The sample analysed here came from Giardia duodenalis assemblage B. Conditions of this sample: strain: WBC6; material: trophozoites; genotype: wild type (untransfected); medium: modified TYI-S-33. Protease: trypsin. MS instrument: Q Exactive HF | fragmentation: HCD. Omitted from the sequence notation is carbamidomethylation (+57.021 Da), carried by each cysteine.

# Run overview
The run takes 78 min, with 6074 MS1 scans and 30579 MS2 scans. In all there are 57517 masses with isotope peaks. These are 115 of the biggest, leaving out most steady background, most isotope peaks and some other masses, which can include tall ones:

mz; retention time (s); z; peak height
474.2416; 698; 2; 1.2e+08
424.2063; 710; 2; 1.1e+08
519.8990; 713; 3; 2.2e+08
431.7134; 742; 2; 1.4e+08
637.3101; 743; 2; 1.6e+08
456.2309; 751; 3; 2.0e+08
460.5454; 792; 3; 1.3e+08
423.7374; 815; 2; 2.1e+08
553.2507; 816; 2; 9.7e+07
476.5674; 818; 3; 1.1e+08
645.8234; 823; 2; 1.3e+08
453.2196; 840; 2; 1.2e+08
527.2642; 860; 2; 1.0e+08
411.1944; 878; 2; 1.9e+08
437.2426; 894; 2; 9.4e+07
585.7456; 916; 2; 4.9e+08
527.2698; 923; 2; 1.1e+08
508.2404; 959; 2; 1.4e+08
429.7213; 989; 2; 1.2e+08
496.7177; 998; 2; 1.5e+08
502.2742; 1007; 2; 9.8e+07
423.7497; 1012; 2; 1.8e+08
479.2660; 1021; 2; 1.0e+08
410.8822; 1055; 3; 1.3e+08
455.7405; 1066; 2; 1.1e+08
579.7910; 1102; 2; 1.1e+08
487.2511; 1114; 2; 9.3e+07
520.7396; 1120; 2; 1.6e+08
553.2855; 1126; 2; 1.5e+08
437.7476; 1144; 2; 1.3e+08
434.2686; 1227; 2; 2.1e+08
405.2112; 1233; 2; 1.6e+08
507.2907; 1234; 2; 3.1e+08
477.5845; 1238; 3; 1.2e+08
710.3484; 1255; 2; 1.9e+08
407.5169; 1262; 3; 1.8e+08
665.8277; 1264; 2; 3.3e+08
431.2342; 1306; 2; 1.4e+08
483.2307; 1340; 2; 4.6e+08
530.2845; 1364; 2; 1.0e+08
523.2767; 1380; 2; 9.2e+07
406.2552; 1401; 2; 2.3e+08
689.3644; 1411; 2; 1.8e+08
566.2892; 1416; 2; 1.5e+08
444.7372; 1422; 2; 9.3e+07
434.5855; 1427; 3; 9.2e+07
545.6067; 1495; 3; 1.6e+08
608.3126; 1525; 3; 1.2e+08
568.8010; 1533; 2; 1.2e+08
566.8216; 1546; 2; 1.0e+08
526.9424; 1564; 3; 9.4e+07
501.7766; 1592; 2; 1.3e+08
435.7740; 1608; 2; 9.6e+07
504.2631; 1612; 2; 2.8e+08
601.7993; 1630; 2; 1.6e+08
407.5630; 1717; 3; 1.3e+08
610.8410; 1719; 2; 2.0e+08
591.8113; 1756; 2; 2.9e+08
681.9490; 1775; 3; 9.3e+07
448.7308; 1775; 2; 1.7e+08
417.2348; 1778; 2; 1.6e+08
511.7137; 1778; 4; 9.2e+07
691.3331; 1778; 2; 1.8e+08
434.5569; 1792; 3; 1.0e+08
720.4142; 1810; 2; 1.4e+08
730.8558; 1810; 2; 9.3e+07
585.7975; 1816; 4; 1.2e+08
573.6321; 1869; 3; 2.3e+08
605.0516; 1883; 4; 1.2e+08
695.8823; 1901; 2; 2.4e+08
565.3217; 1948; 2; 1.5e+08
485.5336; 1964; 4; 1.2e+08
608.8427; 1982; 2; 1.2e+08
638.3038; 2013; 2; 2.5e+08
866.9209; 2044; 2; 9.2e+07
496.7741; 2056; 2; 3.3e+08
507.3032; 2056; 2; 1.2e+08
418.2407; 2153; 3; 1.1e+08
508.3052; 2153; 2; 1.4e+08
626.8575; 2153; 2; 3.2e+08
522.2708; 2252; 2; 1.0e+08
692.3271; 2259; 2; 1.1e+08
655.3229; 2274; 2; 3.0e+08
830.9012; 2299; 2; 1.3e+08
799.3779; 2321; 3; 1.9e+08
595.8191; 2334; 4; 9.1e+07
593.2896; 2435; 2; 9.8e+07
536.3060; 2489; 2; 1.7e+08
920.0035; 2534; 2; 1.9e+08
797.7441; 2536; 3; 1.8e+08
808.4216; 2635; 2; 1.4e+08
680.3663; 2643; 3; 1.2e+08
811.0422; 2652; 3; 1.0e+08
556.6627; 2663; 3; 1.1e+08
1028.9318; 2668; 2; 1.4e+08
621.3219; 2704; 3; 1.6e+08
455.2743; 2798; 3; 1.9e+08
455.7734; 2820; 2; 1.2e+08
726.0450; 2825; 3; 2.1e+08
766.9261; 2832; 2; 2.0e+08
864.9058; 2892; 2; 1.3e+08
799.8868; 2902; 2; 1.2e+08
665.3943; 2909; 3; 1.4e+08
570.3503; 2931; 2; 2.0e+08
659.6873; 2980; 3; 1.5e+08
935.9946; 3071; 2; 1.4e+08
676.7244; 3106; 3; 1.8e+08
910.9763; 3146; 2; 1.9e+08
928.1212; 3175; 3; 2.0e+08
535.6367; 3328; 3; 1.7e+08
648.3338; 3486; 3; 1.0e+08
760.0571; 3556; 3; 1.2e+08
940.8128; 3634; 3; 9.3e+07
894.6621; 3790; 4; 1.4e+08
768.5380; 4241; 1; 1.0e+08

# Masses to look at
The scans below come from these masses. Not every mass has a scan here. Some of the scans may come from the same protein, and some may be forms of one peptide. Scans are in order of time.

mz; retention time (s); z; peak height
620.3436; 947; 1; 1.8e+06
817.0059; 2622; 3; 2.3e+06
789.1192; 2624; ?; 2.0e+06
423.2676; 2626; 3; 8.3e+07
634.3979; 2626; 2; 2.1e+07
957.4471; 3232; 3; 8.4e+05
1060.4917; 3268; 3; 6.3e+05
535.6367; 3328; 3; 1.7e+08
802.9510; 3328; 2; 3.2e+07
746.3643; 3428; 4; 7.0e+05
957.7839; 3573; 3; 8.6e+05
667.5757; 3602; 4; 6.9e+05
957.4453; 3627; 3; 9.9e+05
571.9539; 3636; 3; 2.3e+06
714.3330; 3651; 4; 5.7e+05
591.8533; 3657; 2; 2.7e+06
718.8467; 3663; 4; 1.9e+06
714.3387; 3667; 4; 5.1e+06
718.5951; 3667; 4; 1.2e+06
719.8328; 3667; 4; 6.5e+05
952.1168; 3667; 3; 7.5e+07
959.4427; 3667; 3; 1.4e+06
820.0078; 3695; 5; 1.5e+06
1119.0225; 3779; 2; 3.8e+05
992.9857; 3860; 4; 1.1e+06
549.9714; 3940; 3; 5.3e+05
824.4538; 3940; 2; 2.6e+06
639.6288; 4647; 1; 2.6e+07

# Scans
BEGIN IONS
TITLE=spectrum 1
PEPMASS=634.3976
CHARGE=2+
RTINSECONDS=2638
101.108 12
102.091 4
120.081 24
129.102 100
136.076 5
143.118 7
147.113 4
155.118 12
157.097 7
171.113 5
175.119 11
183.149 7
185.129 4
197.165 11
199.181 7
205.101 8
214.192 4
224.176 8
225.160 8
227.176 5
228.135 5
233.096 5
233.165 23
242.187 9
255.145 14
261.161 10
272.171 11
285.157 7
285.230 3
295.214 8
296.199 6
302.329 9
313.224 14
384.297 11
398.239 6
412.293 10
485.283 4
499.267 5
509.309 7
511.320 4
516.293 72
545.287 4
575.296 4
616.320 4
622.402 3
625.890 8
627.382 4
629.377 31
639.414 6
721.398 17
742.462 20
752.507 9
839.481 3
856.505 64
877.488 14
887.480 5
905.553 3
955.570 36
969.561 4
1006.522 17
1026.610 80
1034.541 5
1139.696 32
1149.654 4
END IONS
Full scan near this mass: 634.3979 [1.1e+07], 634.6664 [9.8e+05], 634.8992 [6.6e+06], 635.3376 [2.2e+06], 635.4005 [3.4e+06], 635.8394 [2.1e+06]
Candidates:
1) KLAVNLIPFPR [99%]
Source protein: Tubulin beta chain (QR46_4886, A0A132NM57)
Assigned peaks: y9 (1026.61) | y4 (516.29) | y7 (856.51) | y8 (955.57) | y10 (1139.70) | y5 (629.38) | Imm-F (120.08) | y6 (742.46) | y2-NH3 (255.15) | b3 (313.22) | a1 (101.11) | a4 (384.30) | y1 (175.12) | y2 (272.17) | b4 (412.29) | b7 (752.51) | b2 (242.19) | p-NH3++ (625.89) | b2-H2O (224.18) | b3-H2O (295.21) | b2-NH3 (225.16) | internal AV-CO (143.12) | internal AVN (285.16) | b5-NH3 (509.31) | internal LI-CO (199.18) | internal LAVN (398.24) | b6 (639.41) | b3-NH3 (296.20) | internal LI (227.18) | internal NL (228.14) | y4-NH3 (499.27) | internal AV (171.11) | a2 (214.19) | internal LA (185.13) | y7-NH3 (839.48) | a3 (285.23)
Likely interfering peptide: TMFGTLAWSPR (2+, m/z 633.82): b2 (233.10) | y4 (545.29) | y5 (616.32) | y8 (887.48) | y9 (1034.54)

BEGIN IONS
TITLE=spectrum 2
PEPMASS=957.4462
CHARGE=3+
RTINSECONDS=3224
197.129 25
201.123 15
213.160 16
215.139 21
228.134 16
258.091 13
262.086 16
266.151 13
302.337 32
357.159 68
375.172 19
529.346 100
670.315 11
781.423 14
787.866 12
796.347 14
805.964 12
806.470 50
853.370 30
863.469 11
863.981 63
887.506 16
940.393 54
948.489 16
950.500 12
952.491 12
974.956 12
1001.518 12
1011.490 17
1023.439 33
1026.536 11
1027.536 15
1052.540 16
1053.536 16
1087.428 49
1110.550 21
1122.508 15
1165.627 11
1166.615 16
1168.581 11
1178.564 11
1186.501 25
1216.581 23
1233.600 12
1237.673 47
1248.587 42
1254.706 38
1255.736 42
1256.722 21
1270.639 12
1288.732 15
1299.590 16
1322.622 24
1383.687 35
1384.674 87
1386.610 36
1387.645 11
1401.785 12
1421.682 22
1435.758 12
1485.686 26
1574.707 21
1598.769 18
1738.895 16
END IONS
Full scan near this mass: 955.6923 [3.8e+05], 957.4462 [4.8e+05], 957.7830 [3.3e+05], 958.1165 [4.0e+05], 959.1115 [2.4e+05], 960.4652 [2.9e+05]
Candidates:
1) LTCPTYGDLNHLVSLVM[Oxidation]SGCTSCLR [90%]
Source protein: Tubulin beta chain (QR46_4886, A0A132NM57)
Assigned peaks: b3-H2O (357.16) | y8 (940.39) | y9 (1087.43) | y22++ (1248.59) | y12 (1386.61) | y9-CH4SO (1023.44) | y7 (853.37) | y13 (1485.69) | b2-H2O (197.13) | y10 (1186.50) | y12-CH4SO (1322.62) | y22-CH4SO++ (1216.58) | y13-CH4SO (1421.68) | b2 (215.14) | b3 (375.17) | y14 (1598.77) | y11 (1299.59) | y10-CH4SO (1122.51) | y6 (796.35)

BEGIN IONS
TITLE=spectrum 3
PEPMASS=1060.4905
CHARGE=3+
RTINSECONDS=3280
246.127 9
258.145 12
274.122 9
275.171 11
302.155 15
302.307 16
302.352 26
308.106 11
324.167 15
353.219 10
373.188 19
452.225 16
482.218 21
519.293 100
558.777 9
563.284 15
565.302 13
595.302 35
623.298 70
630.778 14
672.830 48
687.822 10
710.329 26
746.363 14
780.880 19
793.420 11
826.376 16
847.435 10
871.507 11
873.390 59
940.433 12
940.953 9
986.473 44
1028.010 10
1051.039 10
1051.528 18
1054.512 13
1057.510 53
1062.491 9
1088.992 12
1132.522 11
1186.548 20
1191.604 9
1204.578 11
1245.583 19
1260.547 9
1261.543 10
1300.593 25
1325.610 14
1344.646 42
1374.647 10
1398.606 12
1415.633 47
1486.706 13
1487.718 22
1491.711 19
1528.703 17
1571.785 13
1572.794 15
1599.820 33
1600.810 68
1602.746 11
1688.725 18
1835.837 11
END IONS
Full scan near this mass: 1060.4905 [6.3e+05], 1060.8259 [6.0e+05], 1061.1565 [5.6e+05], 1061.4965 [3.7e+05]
Candidates:
1) SVHQLVEHADEVFCIDNEALYDICFR [99%]
Source protein: Tubulin beta chain (QR46_4886, A0A132NM57)
Assigned peaks: b11++ (623.30) | y6 (873.39) | y8 (1057.51) | b12++ (672.83) | y11 (1415.63) | y7 (986.47) | b12 (1344.65) | y4 (595.30) | y5 (710.33) | y10 (1300.59) | y3 (482.22) | y9 (1186.55) | b11 (1245.58) | b13 (1491.71) | y13 (1688.73) | y12 (1528.70) | b4 (452.23) | b14++ (826.38) | b3 (324.17) | b13++ (746.36) | b5 (565.30) | b19-NH3++ (1088.99) | b16++ (940.43) | y11-NH3 (1398.61) | b7 (793.42) | internal FC (308.11) | internal CI-CO (246.13) | internal CI (274.12) | b10++ (558.78)

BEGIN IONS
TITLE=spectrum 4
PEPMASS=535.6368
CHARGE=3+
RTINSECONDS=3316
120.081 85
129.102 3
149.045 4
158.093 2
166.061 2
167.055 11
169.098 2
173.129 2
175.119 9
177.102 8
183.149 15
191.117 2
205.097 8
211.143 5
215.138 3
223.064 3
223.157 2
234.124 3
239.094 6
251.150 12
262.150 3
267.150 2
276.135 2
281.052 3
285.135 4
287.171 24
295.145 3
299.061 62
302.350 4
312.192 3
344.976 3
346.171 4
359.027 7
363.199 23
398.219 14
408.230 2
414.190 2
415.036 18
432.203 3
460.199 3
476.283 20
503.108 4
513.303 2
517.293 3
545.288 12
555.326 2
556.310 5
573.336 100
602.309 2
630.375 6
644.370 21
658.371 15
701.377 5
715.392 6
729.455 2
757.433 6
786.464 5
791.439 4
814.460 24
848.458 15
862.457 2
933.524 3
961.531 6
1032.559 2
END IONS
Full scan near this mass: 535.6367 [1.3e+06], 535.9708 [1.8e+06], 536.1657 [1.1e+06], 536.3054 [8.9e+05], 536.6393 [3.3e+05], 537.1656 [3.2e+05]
Candidates:
1) LHFFLVGFAPLTSR [99%]
Source protein: Tubulin beta chain (QR46_4886, A0A132NM57)
Assigned peaks: y5 (573.34) | Imm-F (120.08) | b7 (814.46) | y5++ (287.17) | y3 (363.20) | y6 (644.37) | y4 (476.28) | y8 (848.46) | internal PL-CO (183.15) | b5 (658.37) | b3 (398.22) | b2 (251.15) | b4 (545.29) | y1 (175.12) | internal GF (205.10) | internal GF-CO (177.10) | b6 (757.43) | b8 (961.53) | a5 (630.38) | internal PL (211.14) | a7 (786.46) | y5-NH3 (556.31) | y3-NH3 (346.17) | y7 (791.44) | internal HF (285.14) | internal PLT (312.19) | internal FF (295.15) | internal LT (215.14) | a4 (517.29) | internal HFF (432.20) | y2 (262.15) | y1-NH3 (158.09) | internal FF-CO (267.15) | b9 (1032.56) | a2 (223.16) | y5-H2O (555.33) | internal GFA (276.14) | internal FFL (408.23) | internal AP (169.10)

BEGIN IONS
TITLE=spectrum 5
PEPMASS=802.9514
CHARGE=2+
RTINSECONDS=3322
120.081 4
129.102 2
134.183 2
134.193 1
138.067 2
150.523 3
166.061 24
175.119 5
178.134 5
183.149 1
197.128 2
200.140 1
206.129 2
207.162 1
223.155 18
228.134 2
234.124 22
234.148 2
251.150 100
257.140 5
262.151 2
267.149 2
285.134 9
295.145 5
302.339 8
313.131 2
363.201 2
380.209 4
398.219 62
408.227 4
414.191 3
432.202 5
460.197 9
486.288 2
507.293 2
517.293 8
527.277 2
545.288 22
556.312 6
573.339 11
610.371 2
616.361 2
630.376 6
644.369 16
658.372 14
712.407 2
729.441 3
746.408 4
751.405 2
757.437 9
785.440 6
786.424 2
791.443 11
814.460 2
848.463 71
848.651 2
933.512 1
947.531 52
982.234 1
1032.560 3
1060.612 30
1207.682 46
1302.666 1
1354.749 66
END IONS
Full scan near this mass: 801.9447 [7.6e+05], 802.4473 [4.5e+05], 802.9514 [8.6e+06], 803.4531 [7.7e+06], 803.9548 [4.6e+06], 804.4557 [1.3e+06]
The same neutral mass as scan 4, at another charge and at about the same time. Shared peaks include scan 4's b9, y1, y2, y3, y5, y6, y7 and y8.
Candidates:
1) LHFFLVGFAPLTSR [99%]
Source protein: Tubulin beta chain (QR46_4886, A0A132NM57)
Assigned peaks: b2 (251.15) | y8 (848.46) | y12 (1354.75) | b3 (398.22) | y9 (947.53) | y11 (1207.68) | y10 (1060.61) | b4 (545.29) | a2 (223.16) | y6 (644.37) | b5 (658.37) | y5 (573.34) | y7 (791.44) | internal HF (285.13) | b6 (757.44) | a4 (517.29) | a5 (630.38) | y5-NH3 (556.31) | y1 (175.12) | internal HFF (432.20) | internal HF-CO (257.14) | internal FF (295.15) | y13++ (746.41) | internal FFL (408.23) | b3-H2O (380.21) | Imm-F (120.08) | a6 (729.44) | b9 (1032.56) | b7 (814.46) | y3 (363.20) | internal FF-CO (267.15) | b4-H2O (527.28) | internal FFLV (507.29) | y2 (262.15)

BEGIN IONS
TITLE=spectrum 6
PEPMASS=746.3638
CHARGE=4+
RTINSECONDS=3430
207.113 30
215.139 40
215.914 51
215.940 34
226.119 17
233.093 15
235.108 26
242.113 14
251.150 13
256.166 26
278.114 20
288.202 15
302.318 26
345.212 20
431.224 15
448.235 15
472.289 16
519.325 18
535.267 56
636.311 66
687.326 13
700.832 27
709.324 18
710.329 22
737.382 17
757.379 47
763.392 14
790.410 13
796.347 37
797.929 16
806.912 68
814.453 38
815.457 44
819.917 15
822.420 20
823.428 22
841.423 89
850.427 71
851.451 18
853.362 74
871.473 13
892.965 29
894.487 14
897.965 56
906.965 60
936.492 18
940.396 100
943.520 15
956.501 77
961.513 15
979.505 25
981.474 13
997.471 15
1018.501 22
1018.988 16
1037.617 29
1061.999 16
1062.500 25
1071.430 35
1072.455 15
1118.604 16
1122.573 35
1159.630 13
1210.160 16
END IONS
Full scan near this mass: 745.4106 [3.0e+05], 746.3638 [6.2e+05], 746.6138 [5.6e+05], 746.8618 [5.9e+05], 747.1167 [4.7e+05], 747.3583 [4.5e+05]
Relative to scan 2, the neutral mass is about 112.11 Da heavier. The peaks in common include that scan's y6, y7 and y8.
Candidates:
1) KLTCPTYGDLNHLVSLVMSGCTSCLR [99%]
Source protein: Tubulin beta chain (QR46_4886, A0A132NM57)
Assigned peaks: y8 (940.40) | b15-H2O++ (841.42) | b17++ (956.50) | y7 (853.36) | b15++ (850.43) | b14++ (806.91) | y5 (636.31) | b16++ (906.97) | b16-H2O++ (897.97) | y4 (535.27) | b13++ (757.38) | internal LT (215.14) | y6 (796.35) | y9 (1071.43) | b12++ (700.83) | y3 (448.24) | y2 (288.20) | internal HL (251.15)

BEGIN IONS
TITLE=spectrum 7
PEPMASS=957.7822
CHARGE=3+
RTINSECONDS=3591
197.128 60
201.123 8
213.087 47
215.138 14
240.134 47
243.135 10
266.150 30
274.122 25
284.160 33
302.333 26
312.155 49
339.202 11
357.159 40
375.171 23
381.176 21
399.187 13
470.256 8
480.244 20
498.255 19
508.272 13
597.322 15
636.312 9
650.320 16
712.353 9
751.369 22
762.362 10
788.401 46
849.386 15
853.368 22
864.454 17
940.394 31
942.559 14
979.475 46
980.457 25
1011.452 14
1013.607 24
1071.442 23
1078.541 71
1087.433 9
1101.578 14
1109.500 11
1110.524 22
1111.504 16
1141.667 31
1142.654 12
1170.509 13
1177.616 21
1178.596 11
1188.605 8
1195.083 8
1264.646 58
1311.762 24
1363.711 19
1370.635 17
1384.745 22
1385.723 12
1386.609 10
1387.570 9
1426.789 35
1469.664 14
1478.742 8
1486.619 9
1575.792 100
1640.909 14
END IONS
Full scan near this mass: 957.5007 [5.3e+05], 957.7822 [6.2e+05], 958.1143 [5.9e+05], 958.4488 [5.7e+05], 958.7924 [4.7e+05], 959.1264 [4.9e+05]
Candidates:
1) LTCPTYGDLNHLVSLVM[Oxidation]SGCTSCLR selected as M+1 [85%]
Source protein: Tubulin beta chain (QR46_4886, A0A132NM57)
Assigned peaks: b2-H2O (197.13) | b3-H2O (357.16) | y8 (940.39) | b3 (375.17) | y7 (853.37) | b2 (215.14) | b20-NH3++ (1109.50) | y12 (1386.61) | y9 (1087.43) | y5 (636.31)

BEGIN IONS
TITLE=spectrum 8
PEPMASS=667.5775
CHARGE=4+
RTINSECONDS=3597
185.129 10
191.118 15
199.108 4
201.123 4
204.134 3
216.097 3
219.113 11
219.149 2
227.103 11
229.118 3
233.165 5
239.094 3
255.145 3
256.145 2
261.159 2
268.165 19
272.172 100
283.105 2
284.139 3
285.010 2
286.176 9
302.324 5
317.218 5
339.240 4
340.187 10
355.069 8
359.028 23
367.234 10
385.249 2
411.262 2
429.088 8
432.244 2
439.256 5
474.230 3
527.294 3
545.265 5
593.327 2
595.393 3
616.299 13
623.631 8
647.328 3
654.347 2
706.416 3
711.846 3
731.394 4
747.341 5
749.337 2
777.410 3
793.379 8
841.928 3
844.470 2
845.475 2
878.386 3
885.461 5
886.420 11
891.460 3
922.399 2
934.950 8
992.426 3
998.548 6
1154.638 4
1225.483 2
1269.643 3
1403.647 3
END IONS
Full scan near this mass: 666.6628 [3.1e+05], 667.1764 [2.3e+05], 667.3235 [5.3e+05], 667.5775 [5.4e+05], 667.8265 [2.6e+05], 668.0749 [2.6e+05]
Candidates:
1) ALTVPELVSQMFDNKNMMAASDPR selected as M+2 [75%]
2) ALTVPELVSQMFDN[Deamidated]KNMMAASDPR selected as M+1 [10%]
The 1 Da shift has two readings: isotope or deamidation.
Source protein: Tubulin beta chain (QR46_4886, A0A132NM57)
Assigned peaks (best match): y2 (272.17) | b3-H2O (268.17) | y6 (616.30) | internal PE (227.10) | internal PEL (340.19) | b2 (185.13) | b4-H2O (367.23) | b3 (286.18) | internal VPEL (439.26) | y7 (747.34) | y5 (545.27) | internal TV (201.12) | internal PE-CO (199.11) | b7-H2O (706.42) | y8 (878.39) | y9 (992.43) | internal SQ (216.10) | y2-NH3 (255.15) | y4 (474.23) | internal PELVSQ (654.35) | b4 (385.25) | internal LTVP (411.26) | b6-H2O (593.33)

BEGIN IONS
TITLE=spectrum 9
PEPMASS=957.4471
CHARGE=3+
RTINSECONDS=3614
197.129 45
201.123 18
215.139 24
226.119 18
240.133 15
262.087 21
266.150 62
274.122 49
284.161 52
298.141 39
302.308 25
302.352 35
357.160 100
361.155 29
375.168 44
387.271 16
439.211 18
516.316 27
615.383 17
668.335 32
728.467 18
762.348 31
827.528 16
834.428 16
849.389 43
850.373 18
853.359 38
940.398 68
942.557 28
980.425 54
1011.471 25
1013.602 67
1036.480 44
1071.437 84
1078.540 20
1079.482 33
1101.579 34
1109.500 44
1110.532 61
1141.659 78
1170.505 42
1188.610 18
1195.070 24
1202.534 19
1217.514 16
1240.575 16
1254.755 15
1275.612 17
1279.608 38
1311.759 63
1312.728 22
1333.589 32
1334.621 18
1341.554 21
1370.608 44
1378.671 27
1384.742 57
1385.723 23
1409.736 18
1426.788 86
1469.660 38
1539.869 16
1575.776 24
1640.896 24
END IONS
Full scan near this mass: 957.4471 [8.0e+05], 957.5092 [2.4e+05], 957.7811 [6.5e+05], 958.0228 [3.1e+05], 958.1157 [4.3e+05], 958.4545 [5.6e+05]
The same precursor as scan 2, but 6 min later. A modification may sit on another residue here, which would move the fragments between the two sites. Shared peaks include scan 2's b2, b3, y7 and y8.
Candidates:
1) LTCPTYGDLNH[Oxidation]LVSLVMSGCTSCLR [60%]
2) LTCP[Oxidation]TYGDLNHLVSLVMSGCTSCLR [30%]
These differ only in where the modification sits.
Source protein: Tubulin beta chain (QR46_4886, A0A132NM57)
Assigned peaks (best match): b3-H2O (357.16) | y9 (1071.44) | y8 (940.40) | b2-H2O (197.13) | y12 (1370.61) | b20-NH3++ (1109.50) | b3 (375.17) | y10 (1170.51) | y7 (853.36) | internal SCL (361.16) | b2 (215.14)

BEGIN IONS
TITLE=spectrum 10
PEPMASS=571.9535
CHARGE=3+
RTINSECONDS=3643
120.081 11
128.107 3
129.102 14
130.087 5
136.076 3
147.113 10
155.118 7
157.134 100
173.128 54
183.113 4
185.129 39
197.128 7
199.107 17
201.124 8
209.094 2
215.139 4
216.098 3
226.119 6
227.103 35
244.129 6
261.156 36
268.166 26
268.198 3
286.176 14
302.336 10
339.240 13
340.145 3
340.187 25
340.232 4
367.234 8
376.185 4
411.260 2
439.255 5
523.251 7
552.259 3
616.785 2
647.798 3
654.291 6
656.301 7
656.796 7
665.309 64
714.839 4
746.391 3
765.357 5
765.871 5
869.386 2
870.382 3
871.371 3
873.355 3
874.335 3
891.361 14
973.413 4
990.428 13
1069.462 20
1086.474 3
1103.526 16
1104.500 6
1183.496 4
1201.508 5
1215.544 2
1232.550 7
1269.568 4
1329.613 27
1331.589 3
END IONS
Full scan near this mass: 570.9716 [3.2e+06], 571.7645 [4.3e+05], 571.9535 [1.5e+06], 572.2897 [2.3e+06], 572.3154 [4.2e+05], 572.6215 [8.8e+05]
Candidates: unknown

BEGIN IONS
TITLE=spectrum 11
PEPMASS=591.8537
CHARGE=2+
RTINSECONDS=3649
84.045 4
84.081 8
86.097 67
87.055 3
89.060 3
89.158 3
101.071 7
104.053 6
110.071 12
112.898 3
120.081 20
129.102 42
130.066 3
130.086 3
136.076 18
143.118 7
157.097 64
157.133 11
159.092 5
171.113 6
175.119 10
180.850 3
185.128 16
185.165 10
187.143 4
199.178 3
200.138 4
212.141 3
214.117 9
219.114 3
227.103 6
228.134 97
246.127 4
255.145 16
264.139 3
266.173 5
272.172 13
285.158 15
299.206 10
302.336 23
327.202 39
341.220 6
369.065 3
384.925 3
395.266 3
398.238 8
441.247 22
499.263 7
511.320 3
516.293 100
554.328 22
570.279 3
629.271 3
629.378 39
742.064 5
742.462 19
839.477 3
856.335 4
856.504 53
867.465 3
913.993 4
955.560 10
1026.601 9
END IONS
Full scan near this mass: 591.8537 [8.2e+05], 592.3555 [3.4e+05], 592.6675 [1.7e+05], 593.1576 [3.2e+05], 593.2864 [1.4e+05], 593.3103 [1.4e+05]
Relative to scan 1, the neutral mass is about 85.09 Da lighter. Shared peaks include scan 1's y1, y2, y4, y5, y6, y7 and y9. Moved by the same mass: scan 1's b2 to 157.10 (b1 here), b3 to 228.13 (b2 here), b4 to 327.20 (b3 here), b6 to 554.33 (b5 here).
Candidates:
1) [Carbamyl]-LAVNLIPFPR [90%]
Source protein: Tubulin beta chain (QR46_4886, A0A132NM57)
Assigned peaks: y4 (516.29) | b2 (228.13) | Imm-L/I (86.10) | b1 (157.10) | y7 (856.50) | a1 (129.10) | b3 (327.20) | y5 (629.38) | b5 (554.33) | b4 (441.25) | Imm-F (120.08) | y6 (742.46) | y2-NH3 (255.15) | internal AVN (285.16) | y2 (272.17) | y1 (175.12) | a3 (299.21) | internal VN (214.12) | y9 (1026.60) | internal AVNL (398.24) | internal AV-CO (143.12) | y4-NH3 (499.26) | internal NLI (341.22) | internal AV (171.11) | a2 (200.14) | y7-NH3 (839.48) | Imm-N (87.06)

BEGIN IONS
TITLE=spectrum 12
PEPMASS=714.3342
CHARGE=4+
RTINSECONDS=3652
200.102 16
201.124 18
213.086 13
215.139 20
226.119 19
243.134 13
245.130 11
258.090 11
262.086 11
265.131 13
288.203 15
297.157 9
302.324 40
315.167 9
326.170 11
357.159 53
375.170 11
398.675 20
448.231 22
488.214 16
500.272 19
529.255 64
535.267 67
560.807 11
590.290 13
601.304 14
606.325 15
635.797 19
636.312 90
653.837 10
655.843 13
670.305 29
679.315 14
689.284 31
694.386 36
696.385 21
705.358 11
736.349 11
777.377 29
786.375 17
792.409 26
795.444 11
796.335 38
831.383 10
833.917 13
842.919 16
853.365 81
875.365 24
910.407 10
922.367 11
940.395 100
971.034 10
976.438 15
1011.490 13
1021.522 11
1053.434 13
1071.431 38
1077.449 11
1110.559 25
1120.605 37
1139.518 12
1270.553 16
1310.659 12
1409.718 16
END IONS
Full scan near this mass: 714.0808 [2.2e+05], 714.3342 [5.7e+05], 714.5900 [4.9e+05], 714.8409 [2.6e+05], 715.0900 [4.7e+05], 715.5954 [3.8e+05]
Compared with scan 2, the neutral mass is about 16.01 Da lighter. The peaks in common include that scan's b2, b3, y6, y7 and y8. Shifted by that mass: scan 2's y9 to 1071.43.
Candidates:
1) LTCPTYGDLNHLVSLVMSGCTSCLR [90%]
Source protein: Tubulin beta chain (QR46_4886, A0A132NM57)
Assigned peaks: y8 (940.40) | y5 (636.31) | y7 (853.37) | y4 (535.27) | b3-H2O (357.16) | y6 (796.34) | y9 (1071.43) | b14-H2O++ (777.38) | y3 (448.23) | b2 (215.14) | y6++ (398.68) | internal SL (201.12) | b14++ (786.38) | b15++ (842.92) | y2 (288.20) | b15-H2O++ (833.92) | y9-H2O (1053.43) | internal TC (262.09) | b3 (375.17) | internal CP (258.09)

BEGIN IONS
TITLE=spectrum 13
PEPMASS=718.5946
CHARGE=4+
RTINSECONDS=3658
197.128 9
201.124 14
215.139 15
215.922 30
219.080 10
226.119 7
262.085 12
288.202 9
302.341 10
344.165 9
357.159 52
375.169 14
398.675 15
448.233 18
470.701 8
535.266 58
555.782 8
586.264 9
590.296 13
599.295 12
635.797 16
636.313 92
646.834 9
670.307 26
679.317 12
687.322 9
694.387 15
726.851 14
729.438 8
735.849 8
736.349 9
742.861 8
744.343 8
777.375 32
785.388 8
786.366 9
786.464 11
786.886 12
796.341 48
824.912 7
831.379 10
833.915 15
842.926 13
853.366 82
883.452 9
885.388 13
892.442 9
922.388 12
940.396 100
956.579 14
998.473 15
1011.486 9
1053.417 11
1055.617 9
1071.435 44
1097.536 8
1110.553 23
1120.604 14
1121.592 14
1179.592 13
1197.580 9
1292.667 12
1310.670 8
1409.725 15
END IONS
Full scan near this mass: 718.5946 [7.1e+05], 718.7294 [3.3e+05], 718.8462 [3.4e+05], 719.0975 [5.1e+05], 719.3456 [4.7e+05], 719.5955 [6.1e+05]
Candidates:
1) LTCPTYGDLNHLVSLVM[Oxidation]SGCTSCLR selected as M+1 [90%]
Source protein: Tubulin beta chain (QR46_4886, A0A132NM57)
Assigned peaks: y8 (940.40) | y5 (636.31) | y7 (853.37) | y4 (535.27) | b3-H2O (357.16) | y6 (796.34) | b14-H2O++ (777.38) | y3 (448.23) | b2 (215.14) | b15-H2O++ (833.92) | y6++ (398.68) | internal SL (201.12) | b3 (375.17) | b15++ (842.93) | y8-H2O (922.39) | internal TC (262.09) | y2 (288.20) | b16-H2O++ (883.45) | b2-H2O (197.13) | y8++ (470.70) | b13++ (742.86)

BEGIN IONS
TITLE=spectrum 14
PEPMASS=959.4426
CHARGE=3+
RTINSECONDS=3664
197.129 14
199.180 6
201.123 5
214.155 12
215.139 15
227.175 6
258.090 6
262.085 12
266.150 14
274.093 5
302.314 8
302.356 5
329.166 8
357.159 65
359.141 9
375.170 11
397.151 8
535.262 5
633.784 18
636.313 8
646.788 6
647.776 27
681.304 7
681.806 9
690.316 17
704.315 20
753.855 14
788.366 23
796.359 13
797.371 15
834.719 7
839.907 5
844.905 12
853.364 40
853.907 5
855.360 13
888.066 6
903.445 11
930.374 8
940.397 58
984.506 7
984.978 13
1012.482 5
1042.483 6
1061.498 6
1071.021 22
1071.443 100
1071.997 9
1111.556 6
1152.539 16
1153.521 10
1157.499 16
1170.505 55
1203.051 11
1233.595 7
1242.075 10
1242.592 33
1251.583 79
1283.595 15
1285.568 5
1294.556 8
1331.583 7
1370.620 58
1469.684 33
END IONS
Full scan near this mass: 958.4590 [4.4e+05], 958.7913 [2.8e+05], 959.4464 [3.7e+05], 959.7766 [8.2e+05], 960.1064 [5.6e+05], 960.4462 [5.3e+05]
Relative to scan 12, the neutral mass is about 22.00 Da heavier. Recurring here: that scan's b2, b3, y4, y5, y7, y8 and y9. Shifted by that mass, divided by the ion's charge: that scan's b14++ to 797.37, b15++ to 853.91.
Candidates:
1) LTCPTYGDLNHLVSLVMSGCTSCLR plus a sodium ion in place of a proton (+21.982 Da), site not determined [90%]
Source protein: Tubulin beta chain (QR46_4886, A0A132NM57)
Assigned peaks: y9 (1071.44) | y22++ (1251.58) | b3-H2O (357.16) | y8 (940.40) | y12 (1370.62) | y10 (1170.51) | y7 (853.36) | y22-H2O++ (1242.59) | y13 (1469.68) | b11++ (647.78) | b14-H2O++ (788.37) | b12++ (704.32) | y11-NH3++ (633.78) | y20++ (1152.54) | b10 (1157.50) | y11 (1283.60) | b2 (215.14) | b14++ (797.37) | b2-H2O (197.13) | b13++ (753.86) | y6 (796.36) | b15-H2O++ (844.91) | internal TC (262.09) | y21++ (1203.05) | b3 (375.17) | b16++ (903.45) | internal TCP (359.14) | b11 (1294.56) | y5 (636.31) | b8 (930.37) | y22+++ (834.72) | y23++ (1331.58) | internal CP (258.09) | y23+++ (888.07) | y18++ (1042.48) | b18++ (1012.48) | internal SL (201.12) | y4 (535.26) | b15++ (853.91)

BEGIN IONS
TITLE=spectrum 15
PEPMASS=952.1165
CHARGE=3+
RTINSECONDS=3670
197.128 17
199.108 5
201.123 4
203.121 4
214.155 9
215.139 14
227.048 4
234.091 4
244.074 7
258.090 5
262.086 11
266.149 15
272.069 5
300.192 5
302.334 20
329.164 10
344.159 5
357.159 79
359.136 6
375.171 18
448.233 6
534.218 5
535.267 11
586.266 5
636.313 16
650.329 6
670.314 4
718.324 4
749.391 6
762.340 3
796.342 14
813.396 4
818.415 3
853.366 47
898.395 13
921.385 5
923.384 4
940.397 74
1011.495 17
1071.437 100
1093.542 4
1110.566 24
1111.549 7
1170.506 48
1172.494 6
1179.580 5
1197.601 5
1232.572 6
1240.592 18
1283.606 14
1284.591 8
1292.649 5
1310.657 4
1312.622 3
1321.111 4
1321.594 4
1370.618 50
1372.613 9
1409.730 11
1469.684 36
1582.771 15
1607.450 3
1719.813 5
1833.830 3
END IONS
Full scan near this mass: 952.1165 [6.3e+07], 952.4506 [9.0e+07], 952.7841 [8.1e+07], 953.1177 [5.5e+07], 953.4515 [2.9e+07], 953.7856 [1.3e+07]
Same neutral mass as scan 12, at another charge and at about the same time. Shared peaks include that scan's b3, y3, y4, y5, y6, y7, y8 and y9.
Candidates:
1) LTCPTYGDLNHLVSLVMSGCTSCLR [99%]
Source protein: Tubulin beta chain (QR46_4886, A0A132NM57)
Assigned peaks: y9 (1071.44) | b3-H2O (357.16) | y8 (940.40) | y12 (1370.62) | y10 (1170.51) | y7 (853.37) | y13 (1469.68) | b3 (375.17) | y22++ (1240.59) | b2-H2O (197.13) | y5 (636.31) | y14 (1582.77) | y6 (796.34) | b2 (215.14) | y11 (1283.61) | y4 (535.27) | internal TC (262.09) | internal TC-H2O (244.07) | internal TCP (359.14) | y3 (448.23) | internal PT (199.11) | internal CP (258.09) | internal LVS (300.19) | y15 (1719.81) | internal PTYGD (534.22) | b6-H2O (718.32) | internal SL (201.12) | internal TC-CO (234.09)

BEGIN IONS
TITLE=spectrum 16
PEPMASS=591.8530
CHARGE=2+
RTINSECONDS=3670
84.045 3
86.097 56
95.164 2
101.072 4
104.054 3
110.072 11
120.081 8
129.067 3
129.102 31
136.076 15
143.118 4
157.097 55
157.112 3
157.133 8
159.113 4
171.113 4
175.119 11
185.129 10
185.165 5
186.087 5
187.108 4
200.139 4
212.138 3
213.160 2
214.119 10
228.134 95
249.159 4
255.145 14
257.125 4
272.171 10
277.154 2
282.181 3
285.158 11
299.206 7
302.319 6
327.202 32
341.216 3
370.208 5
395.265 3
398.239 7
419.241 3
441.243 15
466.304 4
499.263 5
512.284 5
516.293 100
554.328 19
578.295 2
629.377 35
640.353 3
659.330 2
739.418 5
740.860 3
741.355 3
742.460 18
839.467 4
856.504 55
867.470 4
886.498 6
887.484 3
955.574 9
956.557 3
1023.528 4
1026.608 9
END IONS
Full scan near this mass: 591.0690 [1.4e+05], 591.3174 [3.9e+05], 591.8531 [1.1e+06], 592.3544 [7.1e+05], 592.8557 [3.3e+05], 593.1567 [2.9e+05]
Same precursor as scan 11 and at about the same time. The peaks in common include that scan's b5, y1, y2, y4, y5, y6, y7 and y9.
Candidates:
1) [Carbamyl]-LAVNLIPFPR [90%]
Source protein: Tubulin beta chain (QR46_4886, A0A132NM57)
Assigned peaks: y4 (516.29) | b2 (228.13) | Imm-L/I (86.10) | y7 (856.50) | b1 (157.10) | y5 (629.38) | b3 (327.20) | a1 (129.10) | b5 (554.33) | y6 (742.46) | b4 (441.24) | y2-NH3 (255.15) | y1 (175.12) | internal AVN (285.16) | y2 (272.17) | internal VN (214.12) | y9 (1026.61) | y8 (955.57) | Imm-F (120.08) | internal AVNL (398.24) | a3 (299.21) | y4-NH3 (499.26) | internal AV-CO (143.12) | a2 (200.14) | internal AV (171.11) | internal NLI (341.22) | y3 (419.24)

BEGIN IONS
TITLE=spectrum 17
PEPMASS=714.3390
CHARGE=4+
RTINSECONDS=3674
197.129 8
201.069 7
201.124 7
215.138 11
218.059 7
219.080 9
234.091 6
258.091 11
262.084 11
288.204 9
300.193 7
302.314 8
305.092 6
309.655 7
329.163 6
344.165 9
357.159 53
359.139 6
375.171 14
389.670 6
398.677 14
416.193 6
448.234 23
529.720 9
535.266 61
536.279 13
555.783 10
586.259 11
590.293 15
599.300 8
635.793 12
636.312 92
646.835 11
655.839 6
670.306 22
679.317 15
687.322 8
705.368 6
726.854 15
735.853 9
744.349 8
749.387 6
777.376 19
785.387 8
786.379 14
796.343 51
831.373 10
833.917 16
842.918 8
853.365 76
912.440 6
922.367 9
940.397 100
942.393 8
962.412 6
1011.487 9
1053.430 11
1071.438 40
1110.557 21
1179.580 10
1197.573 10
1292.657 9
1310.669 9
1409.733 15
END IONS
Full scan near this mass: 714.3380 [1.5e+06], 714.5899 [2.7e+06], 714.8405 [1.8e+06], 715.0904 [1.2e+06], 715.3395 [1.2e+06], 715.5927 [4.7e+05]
Same neutral mass as scan 15, at another charge and at about the same time. Recurring here: that scan's b3, y3, y4, y5, y6, y7, y8 and y9.
Candidates:
1) LTCPTYGDLNHLVSLVMSGCTSCLR [99%]
Source protein: Tubulin beta chain (QR46_4886, A0A132NM57)
Assigned peaks: y8 (940.40) | y5 (636.31) | y7 (853.37) | y4 (535.27) | b3-H2O (357.16) | y6 (796.34) | y9 (1071.44) | y3 (448.23) | b14-H2O++ (777.38) | b15-H2O++ (833.92) | b3 (375.17) | y6++ (398.68) | b14++ (786.38) | internal TC (262.08) | internal CP (258.09) | y9-H2O (1053.43) | b2 (215.14) | y2 (288.20) | internal MS (219.08) | b2-H2O (197.13) | b15++ (842.92) | y5-H2O++ (309.66) | internal LVS (300.19) | internal SL (201.12) | internal MS-H2O (201.07) | internal GC (218.06) | internal TCP (359.14) | y6-H2O++ (389.67) | internal SGC (305.09) | internal TC-CO (234.09)

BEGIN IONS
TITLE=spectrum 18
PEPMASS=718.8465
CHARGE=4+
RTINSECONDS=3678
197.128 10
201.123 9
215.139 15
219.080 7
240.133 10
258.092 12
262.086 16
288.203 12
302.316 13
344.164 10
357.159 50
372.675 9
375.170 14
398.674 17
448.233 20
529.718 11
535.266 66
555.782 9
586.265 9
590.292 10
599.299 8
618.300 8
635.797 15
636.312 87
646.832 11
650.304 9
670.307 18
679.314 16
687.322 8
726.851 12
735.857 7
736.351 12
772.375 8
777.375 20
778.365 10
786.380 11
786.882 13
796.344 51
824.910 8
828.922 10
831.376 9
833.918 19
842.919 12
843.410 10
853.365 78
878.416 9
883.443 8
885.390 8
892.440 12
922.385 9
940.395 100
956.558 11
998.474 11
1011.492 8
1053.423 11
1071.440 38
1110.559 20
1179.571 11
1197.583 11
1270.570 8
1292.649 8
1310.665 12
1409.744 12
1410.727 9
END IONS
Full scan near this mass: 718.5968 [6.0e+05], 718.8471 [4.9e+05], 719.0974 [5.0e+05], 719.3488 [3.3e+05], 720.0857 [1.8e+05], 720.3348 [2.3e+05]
Candidates:
1) LTCPTYGDLNHLVSLVM[Oxidation]SGCTSCLR selected as M+2 [85%]
Source protein: Tubulin beta chain (QR46_4886, A0A132NM57)
Assigned peaks: y8 (940.40) | y5 (636.31) | y7 (853.37) | y4 (535.27) | y6 (796.34) | b3-H2O (357.16) | y3 (448.23) | b14-H2O++ (777.38) | b15-H2O++ (833.92) | y6++ (398.67) | internal TC (262.09) | b2 (215.14) | b3 (375.17) | b14++ iso1 (786.88) | y2 (288.20) | internal CP (258.09) | b15++ (842.92) | b14++ (786.38) | b2-H2O (197.13) | y8-H2O (922.39) | internal SL (201.12) | b16-H2O++ (883.44) | y5-H2O (618.30)

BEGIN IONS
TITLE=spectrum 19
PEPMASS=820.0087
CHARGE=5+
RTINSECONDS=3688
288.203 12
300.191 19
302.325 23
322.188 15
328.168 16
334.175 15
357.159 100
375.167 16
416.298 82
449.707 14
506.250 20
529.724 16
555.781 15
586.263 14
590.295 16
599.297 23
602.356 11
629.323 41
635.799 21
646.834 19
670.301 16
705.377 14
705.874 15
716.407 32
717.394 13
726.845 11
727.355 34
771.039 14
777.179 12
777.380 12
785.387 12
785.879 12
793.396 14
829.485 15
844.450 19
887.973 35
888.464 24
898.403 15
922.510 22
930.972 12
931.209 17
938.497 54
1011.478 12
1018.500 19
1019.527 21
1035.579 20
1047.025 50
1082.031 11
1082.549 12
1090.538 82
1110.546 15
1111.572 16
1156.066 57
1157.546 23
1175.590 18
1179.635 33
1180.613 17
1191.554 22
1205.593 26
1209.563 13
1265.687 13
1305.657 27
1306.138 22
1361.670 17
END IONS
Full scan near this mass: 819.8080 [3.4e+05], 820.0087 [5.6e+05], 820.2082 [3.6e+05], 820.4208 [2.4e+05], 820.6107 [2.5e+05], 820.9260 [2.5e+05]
Candidates:
1) LTCPTYGDLNHLVSLVMSGCTSCLRFPGQLNADLRK selected as M+2 [85%]
Source protein: Tubulin beta chain (QR46_4886, A0A132NM57)
Assigned peaks: b3-H2O (357.16) | y3 (416.30) | y19++ (1090.54) | y20++ (1156.07) | y16++ (938.50) | y18++ (1047.03) | y15++ (887.97) | y19+++ (727.36) | y6 (716.41) | y23++ (1305.66) | y21++ (1205.59) | y14++ (844.45) | y17++ (1018.50) | internal LVS (300.19) | b3 (375.17) | y7 (829.49) | y20+++ (771.04) | b14-H2O++ (777.38) | y19-NH3++ (1082.03) | y5 (602.36)

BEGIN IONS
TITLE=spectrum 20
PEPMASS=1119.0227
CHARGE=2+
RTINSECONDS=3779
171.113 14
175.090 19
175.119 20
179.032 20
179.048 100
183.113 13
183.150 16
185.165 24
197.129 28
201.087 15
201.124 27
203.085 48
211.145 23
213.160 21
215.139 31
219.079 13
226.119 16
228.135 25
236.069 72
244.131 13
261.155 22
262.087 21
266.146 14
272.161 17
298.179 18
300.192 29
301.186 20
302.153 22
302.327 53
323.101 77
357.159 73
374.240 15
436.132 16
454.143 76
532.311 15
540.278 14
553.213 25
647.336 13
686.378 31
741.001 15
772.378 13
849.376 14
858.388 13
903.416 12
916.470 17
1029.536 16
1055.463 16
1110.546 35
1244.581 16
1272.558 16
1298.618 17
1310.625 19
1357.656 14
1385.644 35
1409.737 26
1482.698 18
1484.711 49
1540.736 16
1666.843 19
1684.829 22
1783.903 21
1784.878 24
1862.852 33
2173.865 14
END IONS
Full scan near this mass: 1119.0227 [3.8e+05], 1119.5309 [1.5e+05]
Relative to scan 17, the neutral mass is about 617.30 Da lighter. Shared peaks include scan 17's b2. Moved by the same mass: scan 17's y6 to 179.05 (y1 here), y7 to 236.07 (y2 here), y8 to 323.10 (y3 here), y9 to 454.14 (y4 here).
Candidates:
1) LTCPTYGDLNHLVSLVMSGC [99%]
Source protein: Tubulin beta chain (QR46_4886, A0A132NM57)
Assigned peaks: y1 (179.05) | y3 (323.10) | y4 (454.14) | b3-H2O (357.16) | y2 (236.07) | b13 (1484.71) | b12 (1385.64) | y17 (1862.85) | b2 (215.14) | internal LVS (300.19) | b2-H2O (197.13) | internal SL (201.12) | y5 (553.21) | internal LN (228.14) | internal LV-CO (185.17) | b15 (1684.83) | internal TC (262.09) | internal LV (213.16) | b16 (1783.90) | b15-H2O (1666.84) | y4-H2O (436.13) | b11 (1272.56) | a12 (1357.66) | internal SL-H2O (183.11) | internal MS (219.08)

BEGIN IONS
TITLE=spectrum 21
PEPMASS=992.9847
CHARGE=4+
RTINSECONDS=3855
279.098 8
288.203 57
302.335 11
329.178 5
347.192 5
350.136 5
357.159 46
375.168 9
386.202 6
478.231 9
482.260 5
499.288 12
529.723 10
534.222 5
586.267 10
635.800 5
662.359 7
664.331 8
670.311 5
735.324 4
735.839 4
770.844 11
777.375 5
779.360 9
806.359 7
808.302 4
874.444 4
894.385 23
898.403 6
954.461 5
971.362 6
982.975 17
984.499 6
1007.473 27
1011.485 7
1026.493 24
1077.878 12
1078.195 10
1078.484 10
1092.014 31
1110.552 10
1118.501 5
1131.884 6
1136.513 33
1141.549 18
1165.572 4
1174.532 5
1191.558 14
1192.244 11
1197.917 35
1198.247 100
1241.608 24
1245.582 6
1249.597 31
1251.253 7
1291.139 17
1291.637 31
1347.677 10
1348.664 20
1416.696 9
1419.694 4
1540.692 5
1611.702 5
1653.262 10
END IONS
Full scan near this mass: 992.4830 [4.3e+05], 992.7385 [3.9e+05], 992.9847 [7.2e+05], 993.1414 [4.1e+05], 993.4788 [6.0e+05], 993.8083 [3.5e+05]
Candidates:
1) LTCPTYGDLNHLVSLVMSGCTSCLRFPGQLNADLR selected as M+3 [80%]
2) LTCPTYGDLN[Deamidated]HLVSLVMSGCTSCLRFPGQLNADLR selected as M+2 [10%]
The 1 Da shift has two readings: isotope or deamidation.
Source protein: Tubulin beta chain (QR46_4886, A0A132NM57)
Assigned peaks (best match): y32+++ iso1 (1198.25) | y2 (288.20) | b3-H2O (357.16) | y32+++ (1197.92) | y19++ (1092.01) | y23++ iso1 (1291.64) | y22++ (1241.61) | y18++ (1026.49) | y20++ (1141.55) | y17++ (982.98) | y23++ (1291.14) | y24++ (1347.68) | b3 (375.17) | y33+++ (1251.25) | y3-NH3 (386.20) | y30+++ (1131.88) | y16++ (954.46) | b14-H2O++ (777.38) | internal PTYGD (534.22) | y31+++ (1165.57) | y15++ (874.44)

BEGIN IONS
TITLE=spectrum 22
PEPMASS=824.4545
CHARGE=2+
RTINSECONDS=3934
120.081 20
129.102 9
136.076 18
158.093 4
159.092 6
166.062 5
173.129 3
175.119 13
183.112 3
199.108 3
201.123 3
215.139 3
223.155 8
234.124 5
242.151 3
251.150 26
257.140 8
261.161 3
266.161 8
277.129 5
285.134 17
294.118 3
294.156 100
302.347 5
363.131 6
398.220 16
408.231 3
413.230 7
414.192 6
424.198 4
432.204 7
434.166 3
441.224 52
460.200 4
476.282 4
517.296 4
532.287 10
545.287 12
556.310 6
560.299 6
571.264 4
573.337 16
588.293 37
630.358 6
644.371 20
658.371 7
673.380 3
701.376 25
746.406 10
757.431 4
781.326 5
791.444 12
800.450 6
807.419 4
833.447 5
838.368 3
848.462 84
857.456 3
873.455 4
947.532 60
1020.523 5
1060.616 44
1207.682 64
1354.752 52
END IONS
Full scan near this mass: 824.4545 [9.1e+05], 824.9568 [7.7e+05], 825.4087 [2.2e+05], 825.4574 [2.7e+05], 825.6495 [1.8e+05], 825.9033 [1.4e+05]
Relative to scan 4, this peptide measures about 43.01 Da heavier. Recurring here: scan 4's y1, y4, y5, y6, y7 and y8. Shifted by that mass: scan 4's b2 to 294.16, b3 to 441.22, b4 to 588.29, b5 to 701.38, b6 to 800.45.
Candidates:
1) [Carbamyl]-LHFFLVGFAPLTSR [90%]
Source protein: Tubulin beta chain (QR46_4886, A0A132NM57)
Assigned peaks: b2 (294.16) | y8 (848.46) | y11 (1207.68) | y9 (947.53) | y12 (1354.75) | b3 (441.22) | y10 (1060.62) | b4 (588.29) | b5 (701.38) | y6 (644.37) | Imm-F (120.08) | internal HF (285.13) | y5 (573.34) | y1 (175.12) | y7 (791.44) | internal HFFL (545.29) | y13++ (746.41) | a1 (129.10) | internal HF-CO (257.14) | a2 (266.16) | internal HFF (432.20) | a3 (413.23) | y5-NH3 (556.31) | b6 (800.45) | a4 (560.30) | y4 (476.28) | y1-NH3 (158.09) | internal FL (261.16) | internal FFL (408.23) | internal LT (215.14) | a5 (673.38)

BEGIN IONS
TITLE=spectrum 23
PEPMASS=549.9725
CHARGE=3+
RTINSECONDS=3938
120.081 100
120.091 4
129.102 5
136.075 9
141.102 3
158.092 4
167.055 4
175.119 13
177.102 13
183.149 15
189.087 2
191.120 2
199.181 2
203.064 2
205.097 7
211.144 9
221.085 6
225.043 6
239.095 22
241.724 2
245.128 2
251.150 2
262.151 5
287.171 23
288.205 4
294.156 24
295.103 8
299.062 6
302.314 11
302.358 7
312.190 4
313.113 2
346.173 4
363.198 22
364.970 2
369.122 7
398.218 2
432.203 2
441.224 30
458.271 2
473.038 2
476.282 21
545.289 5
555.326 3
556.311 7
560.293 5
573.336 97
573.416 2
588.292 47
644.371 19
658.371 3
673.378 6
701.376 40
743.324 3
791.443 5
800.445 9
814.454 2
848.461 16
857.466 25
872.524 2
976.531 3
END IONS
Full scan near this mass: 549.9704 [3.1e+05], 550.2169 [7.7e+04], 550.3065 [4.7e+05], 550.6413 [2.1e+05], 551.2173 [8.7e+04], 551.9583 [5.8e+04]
The same neutral mass as scan 22, at another charge and at about the same time. Recurring here: scan 22's b5, b6, y1, y4, y5, y6, y7 and y8.
Candidates:
1) [Carbamyl]-LHFFLVGFAPLTSR [90%]
Source protein: Tubulin beta chain (QR46_4886, A0A132NM57)
Assigned peaks: Imm-F (120.08) | y5 (573.34) | b4 (588.29) | b5 (701.38) | b3 (441.22) | b7 (857.47) | b2 (294.16) | y5++ (287.17) | y3 (363.20) | y4 (476.28) | y6 (644.37) | y8 (848.46) | internal PL-CO (183.15) | internal GF-CO (177.10) | y1 (175.12) | internal PL (211.14) | b6 (800.45) | internal GF (205.10) | y5-NH3 (556.31) | a5 (673.38) | y2 (262.15) | internal HFFL (545.29) | a1 (129.10) | y7 (791.44) | internal PLT (312.19) | y3-NH3 (346.17) | y1-NH3 (158.09) | y5-H2O (555.33) | internal HFF (432.20) | internal TS (189.09) | y4-H2O (458.27)

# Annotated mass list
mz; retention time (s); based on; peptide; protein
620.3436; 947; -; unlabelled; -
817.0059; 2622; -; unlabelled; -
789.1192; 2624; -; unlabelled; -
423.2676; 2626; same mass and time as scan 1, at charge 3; KLAVNLIPFPR; Tubulin beta chain (A0A132NM57)
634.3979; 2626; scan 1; KLAVNLIPFPR; Tubulin beta chain (A0A132NM57)
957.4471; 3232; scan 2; LTCPTYGDLNHLVSLVM[Oxidation]SGCTSCLR; Tubulin beta chain (A0A132NM57)
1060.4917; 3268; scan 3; SVHQLVEHADEVFCIDNEALYDICFR; Tubulin beta chain (A0A132NM57)
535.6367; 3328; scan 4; LHFFLVGFAPLTSR; Tubulin beta chain (A0A132NM57)
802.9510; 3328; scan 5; LHFFLVGFAPLTSR; Tubulin beta chain (A0A132NM57)
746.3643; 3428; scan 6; KLTCPTYGDLNHLVSLVMSGCTSCLR; Tubulin beta chain (A0A132NM57)
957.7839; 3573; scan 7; LTCPTYGDLNHLVSLVM[Oxidation]SGCTSCLR selected as M+1; Tubulin beta chain (A0A132NM57)
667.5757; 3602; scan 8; ALTVPELVSQMFDNKNMMAASDPR selected as M+2 (uncertain); Tubulin beta chain (A0A132NM57)
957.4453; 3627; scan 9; LTCPTYGDLNH[Oxidation]LVSLVMSGCTSCLR (site uncertain); Tubulin beta chain (A0A132NM57)
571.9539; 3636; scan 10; unlabelled; -
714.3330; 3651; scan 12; LTCPTYGDLNHLVSLVMSGCTSCLR; Tubulin beta chain (A0A132NM57)
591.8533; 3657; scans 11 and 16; [Carbamyl]-LAVNLIPFPR; Tubulin beta chain (A0A132NM57)
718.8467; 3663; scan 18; LTCPTYGDLNHLVSLVM[Oxidation]SGCTSCLR selected as M+2; Tubulin beta chain (A0A132NM57)
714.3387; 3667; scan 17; LTCPTYGDLNHLVSLVMSGCTSCLR; Tubulin beta chain (A0A132NM57)
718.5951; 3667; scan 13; LTCPTYGDLNHLVSLVM[Oxidation]SGCTSCLR selected as M+1; Tubulin beta chain (A0A132NM57)
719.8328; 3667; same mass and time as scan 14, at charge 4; LTCPTYGDLNHLVSLVMSGCTSCLR, carrying a sodium ion in place of a proton (+21.982 Da) at an undetermined site; Tubulin beta chain (A0A132NM57)
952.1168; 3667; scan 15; LTCPTYGDLNHLVSLVMSGCTSCLR; Tubulin beta chain (A0A132NM57)
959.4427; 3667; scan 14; LTCPTYGDLNHLVSLVMSGCTSCLR with a sodium ion in place of a proton (+21.982 Da) (unlocalised); Tubulin beta chain (A0A132NM57)
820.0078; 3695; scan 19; LTCPTYGDLNHLVSLVMSGCTSCLRFPGQLNADLRK selected as M+2; Tubulin beta chain (A0A132NM57)
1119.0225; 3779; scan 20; LTCPTYGDLNHLVSLVMSGC; Tubulin beta chain (A0A132NM57)
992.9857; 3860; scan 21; LTCPTYGDLNHLVSLVMSGCTSCLRFPGQLNADLR selected as M+3 (uncertain); Tubulin beta chain (A0A132NM57)
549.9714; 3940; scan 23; [Carbamyl]-LHFFLVGFAPLTSR; Tubulin beta chain (A0A132NM57)
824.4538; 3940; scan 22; [Carbamyl]-LHFFLVGFAPLTSR; Tubulin beta chain (A0A132NM57)
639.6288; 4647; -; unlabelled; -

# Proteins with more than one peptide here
- Scans 1, 2, 3, 4, 5, 6, 7, 8, 9, 11, 12, 13, 14, 15, 16, 17, 18, 19, 20, 21, 22 and 23: 10 peptides of Tubulin beta chain (QR46_4886, A0A132NM57). These scans cover residues 188-213, 216-276 and 283-306 of its 447 residues.